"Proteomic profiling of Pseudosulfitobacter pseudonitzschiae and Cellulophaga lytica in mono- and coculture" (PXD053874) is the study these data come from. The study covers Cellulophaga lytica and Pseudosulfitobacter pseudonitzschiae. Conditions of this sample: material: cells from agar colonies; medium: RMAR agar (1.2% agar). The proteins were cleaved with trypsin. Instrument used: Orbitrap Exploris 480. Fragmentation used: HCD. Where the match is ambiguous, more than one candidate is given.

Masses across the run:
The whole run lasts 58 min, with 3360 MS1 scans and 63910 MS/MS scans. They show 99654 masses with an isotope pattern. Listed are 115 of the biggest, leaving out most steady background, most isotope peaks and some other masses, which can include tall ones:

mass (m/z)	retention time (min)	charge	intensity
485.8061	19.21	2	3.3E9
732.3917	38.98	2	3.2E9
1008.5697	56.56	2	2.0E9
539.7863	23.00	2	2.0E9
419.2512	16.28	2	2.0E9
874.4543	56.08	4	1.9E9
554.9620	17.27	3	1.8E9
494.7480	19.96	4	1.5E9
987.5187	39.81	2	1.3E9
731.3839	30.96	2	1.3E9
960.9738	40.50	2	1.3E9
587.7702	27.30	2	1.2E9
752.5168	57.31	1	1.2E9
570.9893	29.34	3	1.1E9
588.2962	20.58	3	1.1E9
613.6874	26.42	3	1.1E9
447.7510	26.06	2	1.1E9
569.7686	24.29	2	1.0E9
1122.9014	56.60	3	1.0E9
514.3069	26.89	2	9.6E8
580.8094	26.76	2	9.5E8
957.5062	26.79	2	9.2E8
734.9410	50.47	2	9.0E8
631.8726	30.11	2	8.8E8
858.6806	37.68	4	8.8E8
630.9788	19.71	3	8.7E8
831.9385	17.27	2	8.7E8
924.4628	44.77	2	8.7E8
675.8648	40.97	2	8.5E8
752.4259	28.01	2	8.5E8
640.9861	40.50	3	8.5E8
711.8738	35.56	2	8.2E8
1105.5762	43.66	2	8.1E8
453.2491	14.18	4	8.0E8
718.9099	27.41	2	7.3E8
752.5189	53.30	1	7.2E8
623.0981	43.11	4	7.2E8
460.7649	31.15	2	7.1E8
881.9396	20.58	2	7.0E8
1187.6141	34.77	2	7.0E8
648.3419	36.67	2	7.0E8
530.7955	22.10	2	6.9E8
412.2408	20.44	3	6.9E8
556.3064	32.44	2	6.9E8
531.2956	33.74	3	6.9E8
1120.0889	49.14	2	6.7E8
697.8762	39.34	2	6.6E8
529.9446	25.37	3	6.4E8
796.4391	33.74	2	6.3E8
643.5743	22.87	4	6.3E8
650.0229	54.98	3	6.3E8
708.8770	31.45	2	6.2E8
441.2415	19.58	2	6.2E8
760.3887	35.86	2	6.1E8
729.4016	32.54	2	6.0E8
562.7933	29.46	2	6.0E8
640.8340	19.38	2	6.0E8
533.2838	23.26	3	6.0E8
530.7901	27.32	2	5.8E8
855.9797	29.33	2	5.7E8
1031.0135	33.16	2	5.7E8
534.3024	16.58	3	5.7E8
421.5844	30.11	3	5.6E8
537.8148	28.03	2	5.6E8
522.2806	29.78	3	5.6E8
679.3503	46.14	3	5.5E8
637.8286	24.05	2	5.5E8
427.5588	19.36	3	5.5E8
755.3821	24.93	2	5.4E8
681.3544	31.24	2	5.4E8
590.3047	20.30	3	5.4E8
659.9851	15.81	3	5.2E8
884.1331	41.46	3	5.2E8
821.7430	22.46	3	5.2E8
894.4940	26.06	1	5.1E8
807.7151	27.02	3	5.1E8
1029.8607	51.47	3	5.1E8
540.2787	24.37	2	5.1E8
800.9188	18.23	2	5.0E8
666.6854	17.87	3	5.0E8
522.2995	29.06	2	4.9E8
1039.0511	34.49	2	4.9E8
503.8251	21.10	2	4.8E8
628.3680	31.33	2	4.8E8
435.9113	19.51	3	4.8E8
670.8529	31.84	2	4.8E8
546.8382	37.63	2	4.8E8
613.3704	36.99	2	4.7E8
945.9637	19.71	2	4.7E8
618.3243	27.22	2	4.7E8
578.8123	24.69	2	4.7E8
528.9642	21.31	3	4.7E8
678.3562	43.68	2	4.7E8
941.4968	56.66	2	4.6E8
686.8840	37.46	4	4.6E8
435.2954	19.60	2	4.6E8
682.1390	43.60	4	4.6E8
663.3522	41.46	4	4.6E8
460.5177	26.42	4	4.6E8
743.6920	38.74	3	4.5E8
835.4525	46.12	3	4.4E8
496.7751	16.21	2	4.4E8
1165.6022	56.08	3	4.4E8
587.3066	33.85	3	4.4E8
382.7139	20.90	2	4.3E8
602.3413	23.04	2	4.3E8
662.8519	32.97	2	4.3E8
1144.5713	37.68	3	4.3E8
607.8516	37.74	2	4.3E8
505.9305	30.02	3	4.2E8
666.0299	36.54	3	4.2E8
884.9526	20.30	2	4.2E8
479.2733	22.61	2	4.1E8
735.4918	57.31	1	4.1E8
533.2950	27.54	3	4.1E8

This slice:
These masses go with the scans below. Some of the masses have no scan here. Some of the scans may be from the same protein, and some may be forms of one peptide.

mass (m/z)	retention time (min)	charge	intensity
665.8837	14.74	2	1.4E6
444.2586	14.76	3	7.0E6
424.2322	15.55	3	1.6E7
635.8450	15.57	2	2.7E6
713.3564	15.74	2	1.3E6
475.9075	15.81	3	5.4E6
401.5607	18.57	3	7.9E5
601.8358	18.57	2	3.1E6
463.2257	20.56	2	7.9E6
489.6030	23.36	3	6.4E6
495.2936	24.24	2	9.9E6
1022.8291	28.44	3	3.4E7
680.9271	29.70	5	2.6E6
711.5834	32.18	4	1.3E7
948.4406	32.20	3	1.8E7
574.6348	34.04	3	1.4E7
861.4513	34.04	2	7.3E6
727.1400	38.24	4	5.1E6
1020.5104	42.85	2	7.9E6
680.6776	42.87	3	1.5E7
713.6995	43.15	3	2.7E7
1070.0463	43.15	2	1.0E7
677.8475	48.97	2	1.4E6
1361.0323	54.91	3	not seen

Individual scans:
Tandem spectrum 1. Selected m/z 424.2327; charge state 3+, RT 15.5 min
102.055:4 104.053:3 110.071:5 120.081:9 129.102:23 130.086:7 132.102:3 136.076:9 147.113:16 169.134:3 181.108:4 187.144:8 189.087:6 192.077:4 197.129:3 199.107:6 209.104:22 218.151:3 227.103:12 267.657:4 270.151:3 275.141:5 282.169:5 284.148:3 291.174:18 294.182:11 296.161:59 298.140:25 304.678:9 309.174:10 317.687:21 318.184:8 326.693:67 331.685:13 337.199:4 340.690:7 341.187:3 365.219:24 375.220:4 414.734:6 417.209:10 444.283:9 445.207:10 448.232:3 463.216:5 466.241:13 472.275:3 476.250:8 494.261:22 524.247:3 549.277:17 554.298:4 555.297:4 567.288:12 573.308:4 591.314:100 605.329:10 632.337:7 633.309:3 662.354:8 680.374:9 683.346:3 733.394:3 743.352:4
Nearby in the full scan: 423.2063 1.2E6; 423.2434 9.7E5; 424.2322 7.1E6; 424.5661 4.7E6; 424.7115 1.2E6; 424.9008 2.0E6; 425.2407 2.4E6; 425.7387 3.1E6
Leading candidate: AHKETLPEAFK (0.99)
Peak annotations:
Imm-E 102.055
Imm-H 110.071
Imm-F 120.081
y1-H2O 129.102
y1-NH3 130.086
y1 147.113
a2 181.108
int. PE-CO 199.107
b2 209.104
int. PE 227.103
b5-H2O++ 275.141
b5++ 284.148
y2 294.182
y5++ 296.161
int. PEA 298.140
b6-H2O++ 331.685
b3 337.199
b6++ 340.690
y3 365.219
int. PEAF 445.207
b4-H2O 448.232
b4 466.241
int. KETL 472.275
y4-H2O 476.250
y4 494.261
b5-H2O 549.277
b5 567.288
y5-H2O 573.308
y5 591.314
b6 680.374

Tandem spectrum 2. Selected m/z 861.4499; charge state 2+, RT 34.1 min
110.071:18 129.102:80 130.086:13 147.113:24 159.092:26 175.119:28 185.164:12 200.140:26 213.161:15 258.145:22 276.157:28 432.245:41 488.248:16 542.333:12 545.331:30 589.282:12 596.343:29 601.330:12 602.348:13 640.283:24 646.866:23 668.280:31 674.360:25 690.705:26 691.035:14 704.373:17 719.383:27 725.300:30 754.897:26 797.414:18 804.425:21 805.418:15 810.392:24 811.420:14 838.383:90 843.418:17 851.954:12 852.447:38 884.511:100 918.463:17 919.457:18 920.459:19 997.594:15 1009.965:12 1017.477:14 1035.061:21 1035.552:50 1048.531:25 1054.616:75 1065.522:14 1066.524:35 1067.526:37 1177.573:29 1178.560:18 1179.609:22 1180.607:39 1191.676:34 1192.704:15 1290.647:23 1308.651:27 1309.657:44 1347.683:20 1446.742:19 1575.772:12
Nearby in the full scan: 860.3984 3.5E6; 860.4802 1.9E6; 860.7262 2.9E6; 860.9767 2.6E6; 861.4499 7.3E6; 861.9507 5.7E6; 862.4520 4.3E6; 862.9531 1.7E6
Leading candidate: AGWDTHGLPIELGVEK (0.99)
Peak annotations:
Imm-H 110.071
y1-H2O 129.102
y1-NH3 130.086
y1 147.113
Imm-W 159.092
y2-H2O 258.145
y2 276.157
y4 432.245
y5 545.331
b11++ 589.282
y11++ 596.343
a6 640.283
y12++ 646.866
b6 668.280
y13++ 704.373
b7 725.300
y14++ 797.414
a8 810.392
b8 838.383
parent-H2O++ 852.447
y8 884.511
y9 997.594
b10 1048.531
y10 1054.616
b11 1177.573
y11 1191.676
b12 1290.647
b13 1347.683
b14 1446.742
b15 1575.772

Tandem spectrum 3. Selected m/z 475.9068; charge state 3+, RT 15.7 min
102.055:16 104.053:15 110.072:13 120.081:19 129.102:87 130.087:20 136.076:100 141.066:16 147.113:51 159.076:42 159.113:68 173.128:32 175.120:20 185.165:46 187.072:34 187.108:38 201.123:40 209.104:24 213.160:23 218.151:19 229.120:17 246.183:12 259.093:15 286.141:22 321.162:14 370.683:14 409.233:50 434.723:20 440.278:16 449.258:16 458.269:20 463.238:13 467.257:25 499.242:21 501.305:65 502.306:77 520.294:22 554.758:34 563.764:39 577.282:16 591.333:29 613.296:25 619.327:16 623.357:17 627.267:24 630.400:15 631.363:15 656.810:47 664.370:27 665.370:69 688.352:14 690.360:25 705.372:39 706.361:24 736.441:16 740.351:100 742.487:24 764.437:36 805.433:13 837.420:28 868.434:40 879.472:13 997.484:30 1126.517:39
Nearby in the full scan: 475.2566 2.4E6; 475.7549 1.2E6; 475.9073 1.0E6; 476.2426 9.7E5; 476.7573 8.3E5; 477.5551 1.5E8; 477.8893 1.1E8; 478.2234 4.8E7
Leading candidate: ISVEEYNAAC[+71.0371]KK (0.90)
Peak annotations:
Imm-E 102.055
y1-H2O 129.102
y1-NH3 130.087
Imm-Y 136.076
y1 147.113
a2 173.128
b2 201.123
y7++ 434.723
y3 449.258
y8++ 499.242
y4 520.294
y9-H2O++ 554.758
y9++ 563.764
y5 591.333
y10++ 613.296
y11++ 656.810
y6-NH3 688.352
y6 705.372
y7 868.434
y8 997.484
y9 1126.517

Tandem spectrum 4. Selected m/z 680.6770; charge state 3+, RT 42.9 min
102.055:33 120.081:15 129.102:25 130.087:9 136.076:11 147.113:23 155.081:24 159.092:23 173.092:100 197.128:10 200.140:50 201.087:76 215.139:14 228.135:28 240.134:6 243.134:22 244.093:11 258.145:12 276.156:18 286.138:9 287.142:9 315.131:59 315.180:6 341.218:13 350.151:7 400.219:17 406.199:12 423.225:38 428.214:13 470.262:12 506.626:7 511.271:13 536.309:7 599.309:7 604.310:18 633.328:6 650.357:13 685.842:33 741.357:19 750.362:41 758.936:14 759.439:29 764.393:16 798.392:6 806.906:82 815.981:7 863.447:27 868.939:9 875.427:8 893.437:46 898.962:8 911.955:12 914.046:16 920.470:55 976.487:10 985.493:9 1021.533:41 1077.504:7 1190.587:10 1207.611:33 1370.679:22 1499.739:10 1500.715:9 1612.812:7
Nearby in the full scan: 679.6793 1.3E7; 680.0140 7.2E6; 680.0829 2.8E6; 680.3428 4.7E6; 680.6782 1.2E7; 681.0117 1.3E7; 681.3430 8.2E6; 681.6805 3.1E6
Leading candidate: AENILEYWKENNIFEK (0.99)
Peak annotations:
Imm-E 102.055
Imm-F 120.081
y1-H2O 129.102
y1-NH3 130.087
Imm-Y 136.076
y1 147.113
Imm-W 159.092
a2 173.092
int. NI-CO 200.140
b2 201.087
int. LE-CO 215.139
int. NI 228.135
int. LE 243.134
int. EN 244.093
y2-H2O 258.145
y2 276.156
b3 315.131
int. WK 315.180
int. NIL 341.218
int. YW 350.151
a4 400.219
y3-NH3 406.199
y3 423.225
b4 428.214
int. ENIL 470.262
y8++ 511.271
y4 536.309
y9++ 604.310
y5-NH3 633.328
y5 650.357
y10++ 685.842
y11-H2O++ 741.357
y11++ 750.362
y6 764.393
y12-NH3++ 798.392
y12++ 806.906
y13++ 863.447
y7-H2O 875.427
y7 893.437
y14-NH3++ 911.955
y14++ 920.470
y15-NH3++ 976.487
y8 1021.533
y9-NH3 1190.587
y9 1207.611
y10 1370.679
y12 1612.812

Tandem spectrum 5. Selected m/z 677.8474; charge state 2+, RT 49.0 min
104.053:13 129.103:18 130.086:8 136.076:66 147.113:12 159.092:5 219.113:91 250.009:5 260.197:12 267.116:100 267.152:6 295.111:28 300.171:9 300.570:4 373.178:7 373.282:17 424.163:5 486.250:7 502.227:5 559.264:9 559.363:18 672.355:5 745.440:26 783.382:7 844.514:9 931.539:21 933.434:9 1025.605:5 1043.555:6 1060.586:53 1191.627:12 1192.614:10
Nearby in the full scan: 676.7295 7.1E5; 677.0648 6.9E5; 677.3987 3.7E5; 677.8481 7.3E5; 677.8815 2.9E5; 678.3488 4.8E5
Leading candidate: YMESVWWLLK (0.99)
Peak annotations:
Imm-M 104.053
y1-H2O 129.103
y1-NH3 130.086
Imm-Y 136.076
y1 147.113
Imm-W 159.092
y2 260.197
a2 267.116
b2 295.111
int. WL 300.171
y3 373.282
int. WWL 486.250
int. SVWW 559.264
y4 559.363
y5 745.440
y6 844.514
y7 931.539
y8-NH3 1043.555
y8 1060.586
y9 1191.627

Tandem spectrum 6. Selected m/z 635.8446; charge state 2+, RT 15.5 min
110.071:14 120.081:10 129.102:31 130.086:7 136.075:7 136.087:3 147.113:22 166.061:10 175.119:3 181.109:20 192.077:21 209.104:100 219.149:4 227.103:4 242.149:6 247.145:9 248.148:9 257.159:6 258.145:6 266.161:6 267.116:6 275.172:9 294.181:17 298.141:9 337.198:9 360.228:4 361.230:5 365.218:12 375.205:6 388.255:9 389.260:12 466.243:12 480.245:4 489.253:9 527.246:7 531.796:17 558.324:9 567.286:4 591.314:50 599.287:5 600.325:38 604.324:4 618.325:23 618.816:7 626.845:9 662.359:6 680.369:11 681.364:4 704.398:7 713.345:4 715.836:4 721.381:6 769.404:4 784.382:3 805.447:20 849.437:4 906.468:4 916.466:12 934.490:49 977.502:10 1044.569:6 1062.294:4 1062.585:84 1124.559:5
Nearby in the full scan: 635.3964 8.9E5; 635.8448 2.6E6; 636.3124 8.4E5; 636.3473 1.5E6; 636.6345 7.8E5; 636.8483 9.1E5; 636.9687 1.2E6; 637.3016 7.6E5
Same neutral mass as scan 1, at another charge and at about the same time. Recurring here: scan 1's b3, b4, b5, b6, y1, y2, y3 and y5.
Leading candidate: AHKETLPEAFK (0.99)
Peak annotations:
Imm-H 110.071
Imm-F 120.081
y1-H2O 129.102
y1-NH3 130.086
y1 147.113
a2 181.109
b2 209.104
int. PE 227.103
int. KE 258.145
int. HK 266.161
y2 294.181
int. PEA 298.141
b3 337.198
y3 365.218
b4 466.243
b9++ 489.253
y9++ 531.796
b5 567.286
y5 591.314
y10++ 600.325
parent-H2O++ 626.845
b6-H2O 662.359
b6 680.369
y6 704.398
y7 805.447
b8 906.468
y8 934.490
b9 977.502
y9-H2O 1044.569
y9 1062.585

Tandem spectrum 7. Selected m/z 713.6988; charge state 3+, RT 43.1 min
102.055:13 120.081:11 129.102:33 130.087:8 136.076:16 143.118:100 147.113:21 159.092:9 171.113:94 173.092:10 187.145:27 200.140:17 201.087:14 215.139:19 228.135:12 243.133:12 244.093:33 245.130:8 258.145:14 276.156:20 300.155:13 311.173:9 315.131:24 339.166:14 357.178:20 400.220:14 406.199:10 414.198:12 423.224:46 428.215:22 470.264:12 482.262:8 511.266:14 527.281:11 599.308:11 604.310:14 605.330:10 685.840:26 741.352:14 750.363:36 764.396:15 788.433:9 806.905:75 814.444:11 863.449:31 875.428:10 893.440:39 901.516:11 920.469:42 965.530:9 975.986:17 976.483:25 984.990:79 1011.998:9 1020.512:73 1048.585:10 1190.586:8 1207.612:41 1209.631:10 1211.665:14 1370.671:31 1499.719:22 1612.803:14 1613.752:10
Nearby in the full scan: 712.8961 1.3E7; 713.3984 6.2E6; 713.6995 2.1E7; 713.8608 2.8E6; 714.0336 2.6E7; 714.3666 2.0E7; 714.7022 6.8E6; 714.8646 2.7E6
Against scan 4, the neutral mass is about 99.07 Da heavier. Recurring here: scan 4's y9++, y10, y10++, y11++, y12, y12++, y13++ and y14++. Shifted by that mass: scan 4's b2 to 300.155 (b3 here), b3 to 414.198 (b4 here), b4 to 527.281 (b5 here).
Leading candidate: VAENILEYWKENNIFEK (0.99)
Peak annotations:
Imm-E 102.055
Imm-F 120.081
y1-H2O 129.102
y1-NH3 130.087
Imm-Y 136.076
a2 143.118
y1 147.113
Imm-W 159.092
b2 171.113
int. AE-CO 173.092
int. NI-CO 200.140
int. AE 201.087
int. LE-CO 215.139
int. NI 228.135
int. LE 243.133
int. EN 244.093
y2-H2O 258.145
y2 276.156
b3 300.155
int. AEN 315.131
int. ENI-H2O 339.166
int. ENI 357.178
y3-NH3 406.199
b4 414.198
y3 423.224
int. AENI 428.215
int. ENIL 470.264
y8++ 511.266
b5 527.281
y9++ 604.310
y10++ 685.840
y11-H2O++ 741.352
y11++ 750.363
y6 764.396
y12++ 806.905
y13++ 863.449
y7-H2O 875.428
y7 893.440
y14++ 920.469
y15-H2O++ 975.986
y15-NH3++ 976.483
y15++ 984.990
y16-NH3++ 1011.998
y16++ 1020.512
y9-NH3 1190.586
y9 1207.612
y10 1370.671
y11 1499.719
y12 1612.803

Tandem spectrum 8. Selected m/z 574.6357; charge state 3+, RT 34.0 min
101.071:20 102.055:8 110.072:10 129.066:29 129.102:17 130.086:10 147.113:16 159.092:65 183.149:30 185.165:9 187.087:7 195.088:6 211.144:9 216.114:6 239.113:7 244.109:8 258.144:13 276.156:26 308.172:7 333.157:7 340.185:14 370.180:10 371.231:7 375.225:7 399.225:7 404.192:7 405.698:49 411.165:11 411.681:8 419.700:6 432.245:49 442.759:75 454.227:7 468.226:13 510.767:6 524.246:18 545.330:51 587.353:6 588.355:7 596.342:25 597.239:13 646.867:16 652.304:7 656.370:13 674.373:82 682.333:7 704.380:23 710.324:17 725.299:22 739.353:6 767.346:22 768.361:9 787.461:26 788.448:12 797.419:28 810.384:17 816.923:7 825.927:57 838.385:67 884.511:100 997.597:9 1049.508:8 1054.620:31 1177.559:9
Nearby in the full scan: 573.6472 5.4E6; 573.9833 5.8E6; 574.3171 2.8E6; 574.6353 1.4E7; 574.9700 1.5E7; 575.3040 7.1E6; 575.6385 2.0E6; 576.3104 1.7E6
Same neutral mass as scan 2, at another charge and at about the same time. Shared peaks include scan 2's y5, y8, y9, y10, y11++, y12++, y13++ and y14++.
Leading candidate: AGWDTHGLPIELGVEK (0.99)
Peak annotations:
a2 101.071
Imm-E 102.055
Imm-H 110.072
b2 129.066
y1-H2O 129.102
y1-NH3 130.086
y1 147.113
Imm-W 159.092
int. LP-CO 183.149
int. HG 195.088
int. LP 211.144
int. GW-CO 216.114
int. TH 239.113
int. GW 244.109
y2-H2O 258.144
y2 276.156
int. HGL 308.172
int. PIE 340.185
y3 375.225
int. ELGV 399.225
int. DTHG 411.165
b8++ 419.700
y4 432.245
y8++ 442.759
b9++ 468.226
y5 545.330
y11++ 596.342
y12++ 646.867
y6-H2O 656.370
y6 674.373
y13++ 704.380
b7 725.299
y7 787.461
y14++ 797.419
y15-H2O++ 816.923
y15++ 825.927
b8 838.385
y8 884.511
y9 997.597
y10 1054.620
b11 1177.559

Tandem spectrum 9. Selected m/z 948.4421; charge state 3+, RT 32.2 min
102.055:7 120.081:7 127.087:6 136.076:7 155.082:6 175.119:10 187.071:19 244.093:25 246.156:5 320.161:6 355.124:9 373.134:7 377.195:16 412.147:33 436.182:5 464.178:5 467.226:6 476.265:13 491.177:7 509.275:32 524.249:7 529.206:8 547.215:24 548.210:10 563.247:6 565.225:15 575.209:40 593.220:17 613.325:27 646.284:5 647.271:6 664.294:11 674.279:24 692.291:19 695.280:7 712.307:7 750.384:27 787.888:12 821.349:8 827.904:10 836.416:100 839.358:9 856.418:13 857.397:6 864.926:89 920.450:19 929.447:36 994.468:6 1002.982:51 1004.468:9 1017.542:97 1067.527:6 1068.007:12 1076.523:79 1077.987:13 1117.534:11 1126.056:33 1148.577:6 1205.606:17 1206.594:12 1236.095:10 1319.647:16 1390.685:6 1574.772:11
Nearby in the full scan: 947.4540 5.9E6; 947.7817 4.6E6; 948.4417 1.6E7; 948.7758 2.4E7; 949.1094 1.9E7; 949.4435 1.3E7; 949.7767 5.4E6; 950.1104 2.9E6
Leading candidate: EGGEGYVFFEGPPSANGMPGIHHVMAR (0.99)
Peak annotations:
a1 102.055
Imm-F 120.081
int. GP-CO 127.087
Imm-Y 136.076
int. GP 155.082
y1 175.119
b2 187.071
b3 244.093
y2 246.156
int. GYV 320.161
b4-H2O 355.124
b4 373.134
y3 377.195
b5-H2O 412.147
int. GYVF 467.226
y4 476.265
y9++ 509.275
int. PPSANG 524.249
a6 565.225
b6-H2O 575.209
b6 593.220
y5 613.325
a7 664.294
b7-H2O 674.279
b7 692.291
y6 750.384
y15++ 787.888
b8-H2O 821.349
y16-NH3++ 827.904
y16++ 836.416
b8 839.358
y17-NH3++ 856.418
y17++ 864.926
y18-H2O++ 920.450
y18++ 929.447
y19-NH3++ 994.468
y19++ 1002.982
y9 1017.542
y20-NH3++ 1068.007
y20++ 1076.523
y21-NH3++ 1117.534
y21++ 1126.056
y10 1148.577
y11 1205.606
y23++ 1236.095
y12 1319.647
y13 1390.685
y15 1574.772

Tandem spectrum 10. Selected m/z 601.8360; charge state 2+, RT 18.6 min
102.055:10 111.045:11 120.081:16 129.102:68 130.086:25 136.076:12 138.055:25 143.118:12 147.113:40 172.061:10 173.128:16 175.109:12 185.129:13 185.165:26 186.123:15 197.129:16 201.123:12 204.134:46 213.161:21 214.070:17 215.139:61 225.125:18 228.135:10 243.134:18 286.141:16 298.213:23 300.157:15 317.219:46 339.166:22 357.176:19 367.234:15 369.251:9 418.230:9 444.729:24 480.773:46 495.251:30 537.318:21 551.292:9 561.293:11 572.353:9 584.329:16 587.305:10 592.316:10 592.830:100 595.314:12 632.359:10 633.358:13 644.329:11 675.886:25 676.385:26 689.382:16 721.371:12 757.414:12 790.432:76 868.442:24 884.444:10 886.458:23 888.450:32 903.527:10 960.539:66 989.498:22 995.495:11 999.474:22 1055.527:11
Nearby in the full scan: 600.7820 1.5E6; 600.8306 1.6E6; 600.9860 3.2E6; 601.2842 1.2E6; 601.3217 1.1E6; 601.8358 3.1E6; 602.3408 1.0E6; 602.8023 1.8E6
Leading candidate: ELGITKEDIGK (0.99)
Peak annotations:
a1 102.055
y1-H2O 129.102
y1-NH3 130.086
y1 147.113
y2-H2O 186.123
y2 204.134
a2 215.139
b2-H2O 225.125
b2 243.134
int. DIG 286.141
b3 300.157
y3 317.219
y9++ 480.773
y10++ 537.318
y5 561.293
parent-H2O++ 592.830
y6 689.382
y7 790.432
b8-H2O 868.442
b8 886.458
y8 903.527
y9 960.539

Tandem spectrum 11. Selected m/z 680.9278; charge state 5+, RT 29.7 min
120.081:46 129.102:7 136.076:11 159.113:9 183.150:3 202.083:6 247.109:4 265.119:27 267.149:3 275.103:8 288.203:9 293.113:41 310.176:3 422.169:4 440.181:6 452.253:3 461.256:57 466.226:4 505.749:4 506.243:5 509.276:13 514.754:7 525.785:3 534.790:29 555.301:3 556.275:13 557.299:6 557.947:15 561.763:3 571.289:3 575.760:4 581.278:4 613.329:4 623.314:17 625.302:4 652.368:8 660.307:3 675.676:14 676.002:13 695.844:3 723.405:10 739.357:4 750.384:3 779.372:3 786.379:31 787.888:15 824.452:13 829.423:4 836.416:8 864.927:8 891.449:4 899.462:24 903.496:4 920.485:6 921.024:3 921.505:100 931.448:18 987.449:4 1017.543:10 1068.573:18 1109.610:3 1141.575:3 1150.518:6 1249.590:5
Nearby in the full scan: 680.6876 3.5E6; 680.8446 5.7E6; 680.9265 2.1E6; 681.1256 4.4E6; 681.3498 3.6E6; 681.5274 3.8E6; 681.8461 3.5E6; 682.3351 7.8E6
Compared with scan 9, this peptide measures about 557.30 Da heavier. Shared peaks include that scan's y5, y6, y9, y9++, y15++, y16++ and y17++. Shifted by that mass: that scan's b6 to 1150.518 (b11 here), b7 to 1249.590 (b12 here).
Leading candidate: SVTNREGGEGYVFFEGPPSANGMPGIHHVMAR (0.90)
Peak annotations:
Imm-F 120.081
Imm-Y 136.076
a2 159.113
y9++ 509.276
y16+++ 557.947
b11++ 575.760
y5 613.329
b12++ 625.302
y13++ 695.844
y14++ 739.357
y6 750.384
y15-NH3++ 779.372
y15++ 787.888
y16++ 836.416
y17++ 864.927
y8 920.485
b10 987.449
y9 1017.543
b11 1150.518
b12 1249.590
Probable second peptide in the scan: SNTTSKPTNPLLYGYDIR (3+, m/z 680.69): b2 202.083, y2 288.203, y5 623.314, y6 786.379, y7 899.462, b9 931.448

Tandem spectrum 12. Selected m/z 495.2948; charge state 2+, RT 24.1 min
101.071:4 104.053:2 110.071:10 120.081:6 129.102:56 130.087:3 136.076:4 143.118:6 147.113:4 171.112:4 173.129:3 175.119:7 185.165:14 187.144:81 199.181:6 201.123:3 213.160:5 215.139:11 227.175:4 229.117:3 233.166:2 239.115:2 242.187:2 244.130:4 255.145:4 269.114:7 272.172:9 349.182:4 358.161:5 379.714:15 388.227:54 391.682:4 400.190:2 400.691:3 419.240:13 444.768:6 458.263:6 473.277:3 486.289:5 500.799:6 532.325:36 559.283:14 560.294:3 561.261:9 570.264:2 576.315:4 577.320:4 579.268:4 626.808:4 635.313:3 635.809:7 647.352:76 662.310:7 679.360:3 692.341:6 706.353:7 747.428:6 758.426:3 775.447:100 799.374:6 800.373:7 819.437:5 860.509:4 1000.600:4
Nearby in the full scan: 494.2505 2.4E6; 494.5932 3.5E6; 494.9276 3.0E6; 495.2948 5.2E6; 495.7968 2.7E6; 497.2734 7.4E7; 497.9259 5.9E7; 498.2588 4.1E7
Leading candidate: TIKDIFPR (0.99)
Peak annotations:
Imm-F 120.081
y1 175.119
a2 187.144
int. DI-CO 201.123
b2 215.139
int. DI 229.117
int. IK 242.187
int. KD 244.130
y2-NH3 255.145
y2 272.172
y6-NH3++ 379.714
y6++ 388.227
y3 419.240
y7++ 444.768
b4 458.263
parent-H2O++ 486.289
y4 532.325
y5 647.352
y6-NH3 758.426
y6 775.447

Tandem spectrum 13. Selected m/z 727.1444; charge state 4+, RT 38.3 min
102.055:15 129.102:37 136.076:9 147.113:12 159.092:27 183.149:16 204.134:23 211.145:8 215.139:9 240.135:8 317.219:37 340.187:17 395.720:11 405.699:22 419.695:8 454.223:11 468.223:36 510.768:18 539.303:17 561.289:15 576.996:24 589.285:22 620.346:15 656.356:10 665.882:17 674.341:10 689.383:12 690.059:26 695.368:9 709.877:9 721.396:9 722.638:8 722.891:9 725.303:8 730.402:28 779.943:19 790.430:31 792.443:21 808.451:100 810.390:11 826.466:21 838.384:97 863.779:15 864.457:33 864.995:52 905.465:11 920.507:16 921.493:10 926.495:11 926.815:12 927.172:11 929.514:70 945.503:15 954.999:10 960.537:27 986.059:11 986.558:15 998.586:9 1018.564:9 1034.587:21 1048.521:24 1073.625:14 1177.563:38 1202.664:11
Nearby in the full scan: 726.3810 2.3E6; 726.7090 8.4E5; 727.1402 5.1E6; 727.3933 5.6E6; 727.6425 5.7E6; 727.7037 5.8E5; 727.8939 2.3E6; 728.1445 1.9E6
Against scan 8, this peptide measures about 1183.66 Da heavier. The peaks in common include scan 8's b7, b8, b8++, b9++, b11 and y1. Moved by the same mass, divided by the ion's charge: that scan's y8++ to 1034.587 (y19++ here).
Leading candidate: AGWDTHGLPIELGVEKELGITKEDIGK (0.90)
Peak annotations:
Imm-E 102.055
y1-H2O 129.102
y1 147.113
Imm-W 159.092
int. LP-CO 183.149
y2 204.134
int. LP 211.145
int. IT 215.139
y3 317.219
int. PIE 340.187
y7++ 395.720
b8++ 419.695
b9++ 468.223
y15+++ 539.303
y5 561.289
y16+++ 576.996
b11++ 589.285
y12++ 665.882
b13++ 674.341
y6 689.383
y19+++ 690.059
y13-H2O++ 721.396
parent-H2O++++ 722.638
parent-NH3++++ 722.891
b7 725.303
y13++ 730.402
y14++ 779.943
y7 790.430
y22+++ 792.443
y15++ 808.451
a8 810.390
b8 838.384
b24+++ 863.779
y16++ 864.995
y17-H2O++ 920.507
y25+++ 926.495
y17++ 929.514
y26+++ 945.503
y9 960.537
y18++ 986.059
y18++ M+1 986.558
y19++ 1034.587
b10 1048.521
y10 1073.625
b11 1177.563
y11 1202.664

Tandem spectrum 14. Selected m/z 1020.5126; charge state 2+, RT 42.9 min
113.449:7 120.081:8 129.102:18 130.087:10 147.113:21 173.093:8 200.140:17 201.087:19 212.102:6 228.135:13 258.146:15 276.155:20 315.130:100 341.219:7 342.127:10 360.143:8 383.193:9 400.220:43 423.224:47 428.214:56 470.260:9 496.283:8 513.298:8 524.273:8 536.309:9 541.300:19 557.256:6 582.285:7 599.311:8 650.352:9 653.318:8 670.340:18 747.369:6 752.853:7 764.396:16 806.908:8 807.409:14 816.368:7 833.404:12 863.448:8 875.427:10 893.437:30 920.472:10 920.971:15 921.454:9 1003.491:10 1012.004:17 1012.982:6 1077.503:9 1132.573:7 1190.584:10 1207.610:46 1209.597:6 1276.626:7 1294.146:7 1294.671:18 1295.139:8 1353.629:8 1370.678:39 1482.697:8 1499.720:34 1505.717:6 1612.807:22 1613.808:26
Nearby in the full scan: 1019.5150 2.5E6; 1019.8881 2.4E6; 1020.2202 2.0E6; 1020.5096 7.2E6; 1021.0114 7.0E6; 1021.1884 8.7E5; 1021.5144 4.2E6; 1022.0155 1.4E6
Same neutral mass as scan 4, at another charge and at about the same time. The peaks in common include scan 4's y6, y7, y9, y10, y12, y12++, y13++ and y14++.
Leading candidate: AENILEYWKENNIFEK (0.99)
Peak annotations:
Imm-F 120.081
y1-H2O 129.102
y1-NH3 130.087
y1 147.113
a2 173.093
int. NI-CO 200.140
b2 201.087
int. NI 228.135
y2-H2O 258.146
y2 276.155
b3 315.130
int. NIL 341.219
a4 400.220
y3 423.224
b4 428.214
int. ENIL 470.260
b5-NH3 524.273
y4 536.309
b5 541.300
y5 650.352
b6-NH3 653.318
b6 670.340
y6-NH3 747.369
b12++ 752.853
y6 764.396
y12++ 806.908
y12++ M+1 807.409
b7 833.404
y13++ 863.448
y7-H2O 875.427
y7 893.437
y14++ 920.472
y14++ M+1 920.971
parent-NH3++ 1012.004
y9-NH3 1190.584
y9 1207.610
b10 1276.626
y10 1370.678
y11-NH3 1482.697
y11 1499.720
y12 1612.807
y12 M+1 1613.808

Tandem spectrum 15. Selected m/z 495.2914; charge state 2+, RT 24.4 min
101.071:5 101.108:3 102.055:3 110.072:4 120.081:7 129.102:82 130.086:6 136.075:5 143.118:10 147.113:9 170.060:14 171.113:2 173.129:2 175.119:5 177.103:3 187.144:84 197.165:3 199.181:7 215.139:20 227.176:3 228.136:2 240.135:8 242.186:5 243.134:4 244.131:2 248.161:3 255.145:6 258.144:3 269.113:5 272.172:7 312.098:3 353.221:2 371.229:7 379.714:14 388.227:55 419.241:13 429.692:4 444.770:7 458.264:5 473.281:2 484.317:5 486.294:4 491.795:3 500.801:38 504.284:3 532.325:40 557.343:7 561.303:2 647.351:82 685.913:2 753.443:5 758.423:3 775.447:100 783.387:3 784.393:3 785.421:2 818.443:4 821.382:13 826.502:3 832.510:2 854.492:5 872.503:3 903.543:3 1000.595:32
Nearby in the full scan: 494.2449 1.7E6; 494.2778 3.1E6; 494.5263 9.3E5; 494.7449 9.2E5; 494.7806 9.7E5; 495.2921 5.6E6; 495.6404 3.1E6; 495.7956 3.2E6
Same precursor as scan 12 and at about the same time. Shared peaks include that scan's y1, y2, y3, y4, y5, y6, y6++ and y7++.
Leading candidate: TIKDIFPR (0.90)
Peak annotations:
Imm-K 101.108
Imm-F 120.081
y1 175.119
a2 187.144
b2 215.139
int. IK 242.186
int. KD 244.131
y2-NH3 255.145
y2 272.172
y6-NH3++ 379.714
y6++ 388.227
y3 419.241
y7++ 444.770
b4 458.264
int. KDIF 504.284
y4 532.325
y5 647.351
y6-NH3 758.423
y6 775.447
Probable second peptide in the scan: LEKIPALRPAFTK (3+, m/z 495.31): y1 147.113, b2 243.134, y2 248.161, b3 371.229, b4 484.317, y7 832.510, y8 903.543, y9 1000.595

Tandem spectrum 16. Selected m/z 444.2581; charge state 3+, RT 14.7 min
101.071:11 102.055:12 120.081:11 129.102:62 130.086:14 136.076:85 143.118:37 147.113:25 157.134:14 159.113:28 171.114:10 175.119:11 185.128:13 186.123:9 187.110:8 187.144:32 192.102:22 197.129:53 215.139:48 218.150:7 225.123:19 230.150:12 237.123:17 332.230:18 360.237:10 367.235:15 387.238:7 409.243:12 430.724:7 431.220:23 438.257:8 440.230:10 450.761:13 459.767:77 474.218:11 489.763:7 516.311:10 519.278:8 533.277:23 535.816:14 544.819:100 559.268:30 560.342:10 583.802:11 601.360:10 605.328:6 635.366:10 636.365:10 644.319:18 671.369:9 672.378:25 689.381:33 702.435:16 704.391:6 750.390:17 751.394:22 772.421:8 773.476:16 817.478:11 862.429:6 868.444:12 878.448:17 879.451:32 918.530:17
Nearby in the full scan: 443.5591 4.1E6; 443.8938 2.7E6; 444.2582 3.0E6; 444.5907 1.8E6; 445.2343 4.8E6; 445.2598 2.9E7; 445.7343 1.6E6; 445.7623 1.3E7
Against scan 10, the neutral mass is about 128.10 Da heavier. Recurring here: that scan's y1. Moved by the same mass, divided by the ion's charge: scan 10's y2 to 332.230 (y3 here), y5 to 689.381 (y6 here), y6 to 817.478 (y7 here), y7 to 918.530 (y8 here), y9++ to 544.819 (y10++ here).
Leading candidate: ELGITKEDIGKK (0.99)
Peak annotations:
a1 102.055
y1-H2O 129.102
y1-NH3 130.086
y1 147.113
a2 215.139
b2-H2O 225.123
y3 332.230
y7++ 409.243
parent-H2O+++ 438.257
y8-H2O++ 450.761
y8++ 459.767
int. TKED 474.218
y9++ 516.311
y10-H2O++ 535.816
y10++ 544.819
y5 560.342
y11++ 601.360
y6-H2O 671.369
y6 689.381
y7 817.478
b8-H2O 868.444
y8 918.530
Probable second peptide in the scan: YTSVQDFQGKR (3+, m/z 443.56): y1 175.119, y3 360.237, y5 635.366, y6 750.390, y7 878.448

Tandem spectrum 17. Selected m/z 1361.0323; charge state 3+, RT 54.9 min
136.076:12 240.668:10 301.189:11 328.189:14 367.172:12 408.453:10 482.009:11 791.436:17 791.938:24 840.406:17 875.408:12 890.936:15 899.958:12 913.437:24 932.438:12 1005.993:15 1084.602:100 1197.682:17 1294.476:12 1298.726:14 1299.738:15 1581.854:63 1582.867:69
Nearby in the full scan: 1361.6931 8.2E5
Leading candidate: ETLPEAFKNVDGDVYFIAWTTTPWTLPSNTALTVGPK selected as M+1 (0.60)
Peak annotations:
Imm-Y 136.076
y3 301.189
y15++ 791.436
y15++ M+1 791.938
b16++ 913.437
y11 1084.602
y12 1197.682
y13 1298.726
y13 M+1 1299.738
y15 1581.854
y15 M+1 1582.867

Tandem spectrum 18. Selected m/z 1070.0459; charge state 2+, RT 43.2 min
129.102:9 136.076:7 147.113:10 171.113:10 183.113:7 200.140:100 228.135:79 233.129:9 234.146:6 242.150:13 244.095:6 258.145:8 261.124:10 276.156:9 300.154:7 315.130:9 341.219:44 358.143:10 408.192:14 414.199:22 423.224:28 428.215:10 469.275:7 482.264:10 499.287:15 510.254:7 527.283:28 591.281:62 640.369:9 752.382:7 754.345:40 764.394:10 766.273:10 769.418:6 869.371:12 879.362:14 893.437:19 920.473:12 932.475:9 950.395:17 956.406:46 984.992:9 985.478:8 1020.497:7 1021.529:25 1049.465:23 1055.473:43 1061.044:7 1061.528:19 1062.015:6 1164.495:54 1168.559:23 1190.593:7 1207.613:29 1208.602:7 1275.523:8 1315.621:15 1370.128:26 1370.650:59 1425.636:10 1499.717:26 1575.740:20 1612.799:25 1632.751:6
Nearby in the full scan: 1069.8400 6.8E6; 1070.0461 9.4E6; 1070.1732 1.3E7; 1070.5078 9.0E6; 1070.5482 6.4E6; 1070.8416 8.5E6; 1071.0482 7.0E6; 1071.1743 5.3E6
The same neutral mass as scan 7, at another charge and at about the same time. Recurring here: scan 7's y6, y7, y9, y11, y12, y14++, y15++ and y16++.
Leading candidate: VAENILEYWKENNIFEK (0.99)
Peak annotations:
y1-H2O 129.102
Imm-Y 136.076
y1 147.113
b2 171.113
y2-H2O 258.145
y2 276.156
b3 300.154
int. AEN 315.130
int. NIL 341.219
b4 414.199
y3 423.224
int. AENI 428.215
a5 499.287
b5-NH3 510.254
b5 527.283
b6 640.369
b7-NH3 752.382
y6 764.394
b7 769.418
y7 893.437
y14++ 920.473
b8 932.475
y15++ 984.992
y16++ 1020.497
y8 1021.529
parent-H2O++ 1061.044
parent-NH3++ 1061.528
y9-NH3 1190.593
y9 1207.613
y11 1499.717
y12 1612.799

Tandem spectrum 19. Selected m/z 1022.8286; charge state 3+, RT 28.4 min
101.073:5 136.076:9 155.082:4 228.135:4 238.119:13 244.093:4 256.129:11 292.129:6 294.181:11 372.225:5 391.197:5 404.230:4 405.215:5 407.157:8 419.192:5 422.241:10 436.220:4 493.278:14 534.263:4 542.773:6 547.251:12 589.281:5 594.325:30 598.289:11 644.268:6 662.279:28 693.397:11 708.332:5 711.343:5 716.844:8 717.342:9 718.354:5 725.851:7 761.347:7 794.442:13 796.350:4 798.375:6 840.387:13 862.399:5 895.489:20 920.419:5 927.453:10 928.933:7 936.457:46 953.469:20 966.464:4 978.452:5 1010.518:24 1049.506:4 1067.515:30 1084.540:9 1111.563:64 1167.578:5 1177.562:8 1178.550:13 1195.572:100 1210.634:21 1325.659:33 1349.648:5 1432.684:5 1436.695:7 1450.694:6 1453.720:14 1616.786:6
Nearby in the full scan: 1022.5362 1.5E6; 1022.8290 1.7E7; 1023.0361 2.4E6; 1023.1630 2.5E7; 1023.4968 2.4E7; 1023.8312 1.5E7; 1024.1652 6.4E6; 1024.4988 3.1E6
Leading candidate: AGTGLSSHELNQPGTYQDVTDTTVTAQFK (0.99)
Peak annotations:
a2 101.073
Imm-Y 136.076
int. PG 155.082
int. LN 228.135
int. PGT-H2O 238.119
int. QD 244.093
int. PGT 256.129
int. YQ 292.129
y2 294.181
y3-H2O 404.230
y3-NH3 405.215
int. YQD 407.157
int. PGTY 419.192
y3 422.241
y4 493.278
b11++ 534.263
int. PGTYQ 547.251
b12-H2O++ 589.281
y5 594.325
b12++ 598.289
int. PGTYQD 662.279
y6 693.397
b8 711.343
b15-H2O++ 716.844
b15-NH3++ 717.342
y13-H2O++ 718.354
b15++ 725.851
y7 794.442
b16-H2O++ 798.375
b9 840.387
b17-H2O++ 862.399
y8 895.489
b18-NH3++ 920.419
y17-H2O++ 927.453
b18++ 928.933
y17++ 936.457
b10 953.469
b19++ 978.452
y9 1010.518
b11-H2O 1049.506
b11 1067.515
y10 1111.563
a12 1167.578
b12-H2O 1177.562
b12 1195.572
y11 1210.634
y12 1325.659
b14 1349.648
b15-H2O 1432.684
y13-NH3 1436.695
b15 1450.694
y13 1453.720
y14 1616.786

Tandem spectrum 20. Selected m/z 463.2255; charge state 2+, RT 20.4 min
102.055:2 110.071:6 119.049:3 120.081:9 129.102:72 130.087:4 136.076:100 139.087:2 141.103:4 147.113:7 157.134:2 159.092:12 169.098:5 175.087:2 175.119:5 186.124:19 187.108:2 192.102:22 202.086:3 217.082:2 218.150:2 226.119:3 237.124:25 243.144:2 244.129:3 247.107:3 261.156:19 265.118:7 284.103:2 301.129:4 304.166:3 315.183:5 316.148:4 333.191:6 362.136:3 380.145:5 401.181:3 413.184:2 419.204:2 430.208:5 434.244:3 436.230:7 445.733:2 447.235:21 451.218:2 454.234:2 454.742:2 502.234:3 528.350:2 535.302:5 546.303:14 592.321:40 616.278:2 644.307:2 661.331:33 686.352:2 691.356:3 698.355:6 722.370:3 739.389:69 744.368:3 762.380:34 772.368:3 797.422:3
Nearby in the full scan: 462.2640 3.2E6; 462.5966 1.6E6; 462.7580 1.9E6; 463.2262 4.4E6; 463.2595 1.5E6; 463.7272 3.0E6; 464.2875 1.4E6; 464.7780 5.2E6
Leading candidate: YTDVWNK (0.99)
Peak annotations:
y1-H2O 129.102
y1-NH3 130.087
Imm-Y 136.076
y1 147.113
Imm-W 159.092
int. TD 217.082
a2 237.124
y2-H2O 243.144
y2-NH3 244.129
b2-H2O 247.107
y2 261.156
b2 265.118
int. WN 301.129
int. TDV 316.148
b3-H2O 362.136
b3 380.145
int. DVW 401.181
y3-NH3 430.208
y3 447.235
y4 546.303
y5-NH3 644.307
y5 661.331
y6-H2O 744.368
y6 762.380

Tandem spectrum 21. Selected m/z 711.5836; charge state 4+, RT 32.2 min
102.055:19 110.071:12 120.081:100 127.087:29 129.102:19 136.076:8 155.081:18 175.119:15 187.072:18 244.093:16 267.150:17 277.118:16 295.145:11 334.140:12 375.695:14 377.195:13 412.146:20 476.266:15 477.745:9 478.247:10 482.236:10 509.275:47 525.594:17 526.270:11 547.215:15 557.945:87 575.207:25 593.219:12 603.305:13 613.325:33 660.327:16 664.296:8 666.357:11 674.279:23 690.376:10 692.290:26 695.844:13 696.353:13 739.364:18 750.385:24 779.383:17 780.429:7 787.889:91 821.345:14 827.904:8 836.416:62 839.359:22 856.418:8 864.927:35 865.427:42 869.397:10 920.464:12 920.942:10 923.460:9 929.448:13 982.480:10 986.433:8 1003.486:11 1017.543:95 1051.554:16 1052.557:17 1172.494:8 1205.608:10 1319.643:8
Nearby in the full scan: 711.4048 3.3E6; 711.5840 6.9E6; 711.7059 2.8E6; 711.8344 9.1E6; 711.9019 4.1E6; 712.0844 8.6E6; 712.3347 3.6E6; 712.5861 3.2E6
The same neutral mass as scan 9, in a different charge state and at about the same time. The peaks in common include that scan's y9, y9++, y11, y12, y15++, y16++, y17++ and y18++.
Leading candidate: EGGEGYVFFEGPPSANGMPGIHHVMAR (0.99)
Peak annotations:
a1 102.055
Imm-H 110.071
Imm-F 120.081
int. GP-CO 127.087
Imm-Y 136.076
int. GP 155.081
y1 175.119
b2 187.072
b3 244.093
int. FF-CO 267.150
int. FE 277.118
int. FF 295.145
int. FEG 334.140
y6++ 375.695
y3 377.195
b5-H2O 412.146
y4 476.266
y9++ 509.275
y15+++ 525.594
y16+++ 557.945
b6-H2O 575.207
b6 593.219
y11++ 603.305
y5 613.325
y12++ 660.327
a7 664.296
b7-H2O 674.279
b7 692.290
y13++ 695.844
y14++ 739.364
y6 750.385
y15-NH3++ 779.383
y15++ 787.889
b8-H2O 821.345
y16-NH3++ 827.904
y16++ 836.416
b8 839.359
y17-NH3++ 856.418
y17++ 864.927
y17++ M+1 865.427
y18-NH3++ 920.942
y18++ 929.448
b9 986.433
y9 1017.543
b11 1172.494
y11 1205.608
y12 1319.643
Probable second peptide in the scan: GVM(ox)LSHNNLVSNALESFKR (3+, m/z 711.37): y5 666.357, b8 869.397, b9 982.480, y9 1051.554

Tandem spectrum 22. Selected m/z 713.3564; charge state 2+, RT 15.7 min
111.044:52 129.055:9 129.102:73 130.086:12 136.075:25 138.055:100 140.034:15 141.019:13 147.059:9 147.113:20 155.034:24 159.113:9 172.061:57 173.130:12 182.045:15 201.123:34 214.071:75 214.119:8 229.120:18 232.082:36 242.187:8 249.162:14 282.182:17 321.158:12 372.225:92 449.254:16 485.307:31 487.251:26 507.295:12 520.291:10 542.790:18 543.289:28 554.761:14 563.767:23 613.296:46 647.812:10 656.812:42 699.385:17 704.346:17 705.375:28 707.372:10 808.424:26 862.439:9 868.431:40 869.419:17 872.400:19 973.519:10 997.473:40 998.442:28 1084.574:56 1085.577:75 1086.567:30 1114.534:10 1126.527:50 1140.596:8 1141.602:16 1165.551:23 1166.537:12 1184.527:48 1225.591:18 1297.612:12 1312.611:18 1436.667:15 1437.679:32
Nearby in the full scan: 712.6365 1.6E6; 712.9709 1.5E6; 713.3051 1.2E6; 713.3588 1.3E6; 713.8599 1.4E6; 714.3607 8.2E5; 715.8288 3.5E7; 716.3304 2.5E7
The same neutral mass as scan 3, in a different charge state and at about the same time. The peaks in common include scan 3's y4, y6, y7, y8, y9, y9++, y10++ and y11++.
Leading candidate: ISVEEYNAAC[+71.0371]KK (0.90)
Peak annotations:
y1-H2O 129.102
y1-NH3 130.086
Imm-Y 136.075
y1 147.113
a2 173.130
b2 201.123
b3-H2O 282.182
y3 449.254
y4 520.291
y9-H2O++ 554.761
y9++ 563.767
y10++ 613.296
y11-H2O++ 647.812
y11++ 656.812
parent-H2O++ 704.346
y6 705.375
y7 868.431
y8 997.473
y9 1126.527
y10 1225.591
y11 1312.611

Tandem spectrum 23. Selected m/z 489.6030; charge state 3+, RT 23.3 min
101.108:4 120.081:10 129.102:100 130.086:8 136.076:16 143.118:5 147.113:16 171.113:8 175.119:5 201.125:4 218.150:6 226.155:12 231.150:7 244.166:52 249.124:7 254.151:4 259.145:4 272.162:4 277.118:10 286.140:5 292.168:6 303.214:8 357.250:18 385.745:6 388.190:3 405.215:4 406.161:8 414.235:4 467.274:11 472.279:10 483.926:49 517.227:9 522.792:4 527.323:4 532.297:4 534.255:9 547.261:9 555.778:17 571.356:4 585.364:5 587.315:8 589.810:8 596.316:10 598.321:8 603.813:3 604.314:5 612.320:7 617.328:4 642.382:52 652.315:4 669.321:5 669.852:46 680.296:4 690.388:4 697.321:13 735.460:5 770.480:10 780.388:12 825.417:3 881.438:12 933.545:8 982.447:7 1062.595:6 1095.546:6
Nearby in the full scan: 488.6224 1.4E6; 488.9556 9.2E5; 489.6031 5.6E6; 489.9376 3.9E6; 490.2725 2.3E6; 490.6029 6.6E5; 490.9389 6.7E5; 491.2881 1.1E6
Leading candidate: KFEEYKGLDLPK (0.99)
Peak annotations:
a1 101.108
Imm-F 120.081
y1-H2O 129.102
y1-NH3 130.086
Imm-Y 136.076
int. GL-CO 143.118
y1 147.113
int. GL 171.113
y2-H2O 226.155
y2 244.166
int. FE-CO 249.124
b2-NH3 259.145
int. FE 277.118
int. GLD 286.140
int. YK 292.168
y3 357.250
y7++ 385.745
b3-NH3 388.190
b3 405.215
int. FEE 406.161
int. KGLD 414.235
y8++ 467.274
y4 472.279
parent-NH3+++ 483.926
b4-NH3 517.227
y9-H2O++ 522.792
b4 534.255
b9-NH3++ 547.261
b9++ 555.778
y5 585.364
y10-H2O++ 587.315
y10++ 596.316
b10-NH3++ 603.813
b10++ 612.320
y6 642.382
a5 669.321
y11++ 669.852
b5-NH3 680.296
b5 697.321
y7 770.480
b6 825.417
y8 933.545
y9 1062.595

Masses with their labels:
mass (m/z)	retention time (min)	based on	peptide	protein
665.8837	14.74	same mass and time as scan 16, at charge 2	ELGITKEDIGKK	ileS
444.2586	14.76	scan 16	ELGITKEDIGKK	ileS
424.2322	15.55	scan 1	AHKETLPEAFK	ileS
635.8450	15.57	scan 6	AHKETLPEAFK	ileS
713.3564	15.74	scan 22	ISVEEYNAAC[+71.0371]KK	ileS
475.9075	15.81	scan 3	ISVEEYNAAC[+71.0371]KK	ileS
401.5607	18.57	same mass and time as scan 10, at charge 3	ELGITKEDIGK	ileS
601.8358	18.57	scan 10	ELGITKEDIGK	ileS
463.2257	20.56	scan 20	YTDVWNK	ileS
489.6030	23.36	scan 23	KFEEYKGLDLPK	ileS
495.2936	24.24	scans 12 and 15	TIKDIFPR	ileS
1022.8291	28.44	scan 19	AGTGLSSHELNQPGTYQDVTDTTVTAQFK	ileS
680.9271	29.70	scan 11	SVTNREGGEGYVFFEGPPSANGMPGIHHVMAR	ileS
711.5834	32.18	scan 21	EGGEGYVFFEGPPSANGMPGIHHVMAR	ileS
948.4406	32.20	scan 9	EGGEGYVFFEGPPSANGMPGIHHVMAR	ileS
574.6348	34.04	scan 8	AGWDTHGLPIELGVEK	ileS
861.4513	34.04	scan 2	AGWDTHGLPIELGVEK	ileS
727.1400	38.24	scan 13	AGWDTHGLPIELGVEKELGITKEDIGK	ileS
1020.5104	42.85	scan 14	AENILEYWKENNIFEK	ileS
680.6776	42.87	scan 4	AENILEYWKENNIFEK	ileS
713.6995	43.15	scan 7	VAENILEYWKENNIFEK	ileS
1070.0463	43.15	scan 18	VAENILEYWKENNIFEK	ileS
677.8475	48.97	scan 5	YMESVWWLLK	ileS
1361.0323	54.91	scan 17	ETLPEAFKNVDGDVYFIAWTTTPWTLPSNTALTVGPK selected as M+1 (uncertain)	ileS, if the peptide is right

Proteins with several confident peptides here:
- Scans 1, 2, 3, 4, 5, 6, 7, 8, 9, 10, 11, 12, 13, 14, 15, 16, 18, 19, 20, 21, 22 and 23: 15 peptides of Isoleucine--tRNA ligase (ileS, F0REU4). These scans cover residues 2-70, 83-122, 127-133, 155-164 and 185-224 of its 1133 residues. Scan 17 may belong here too.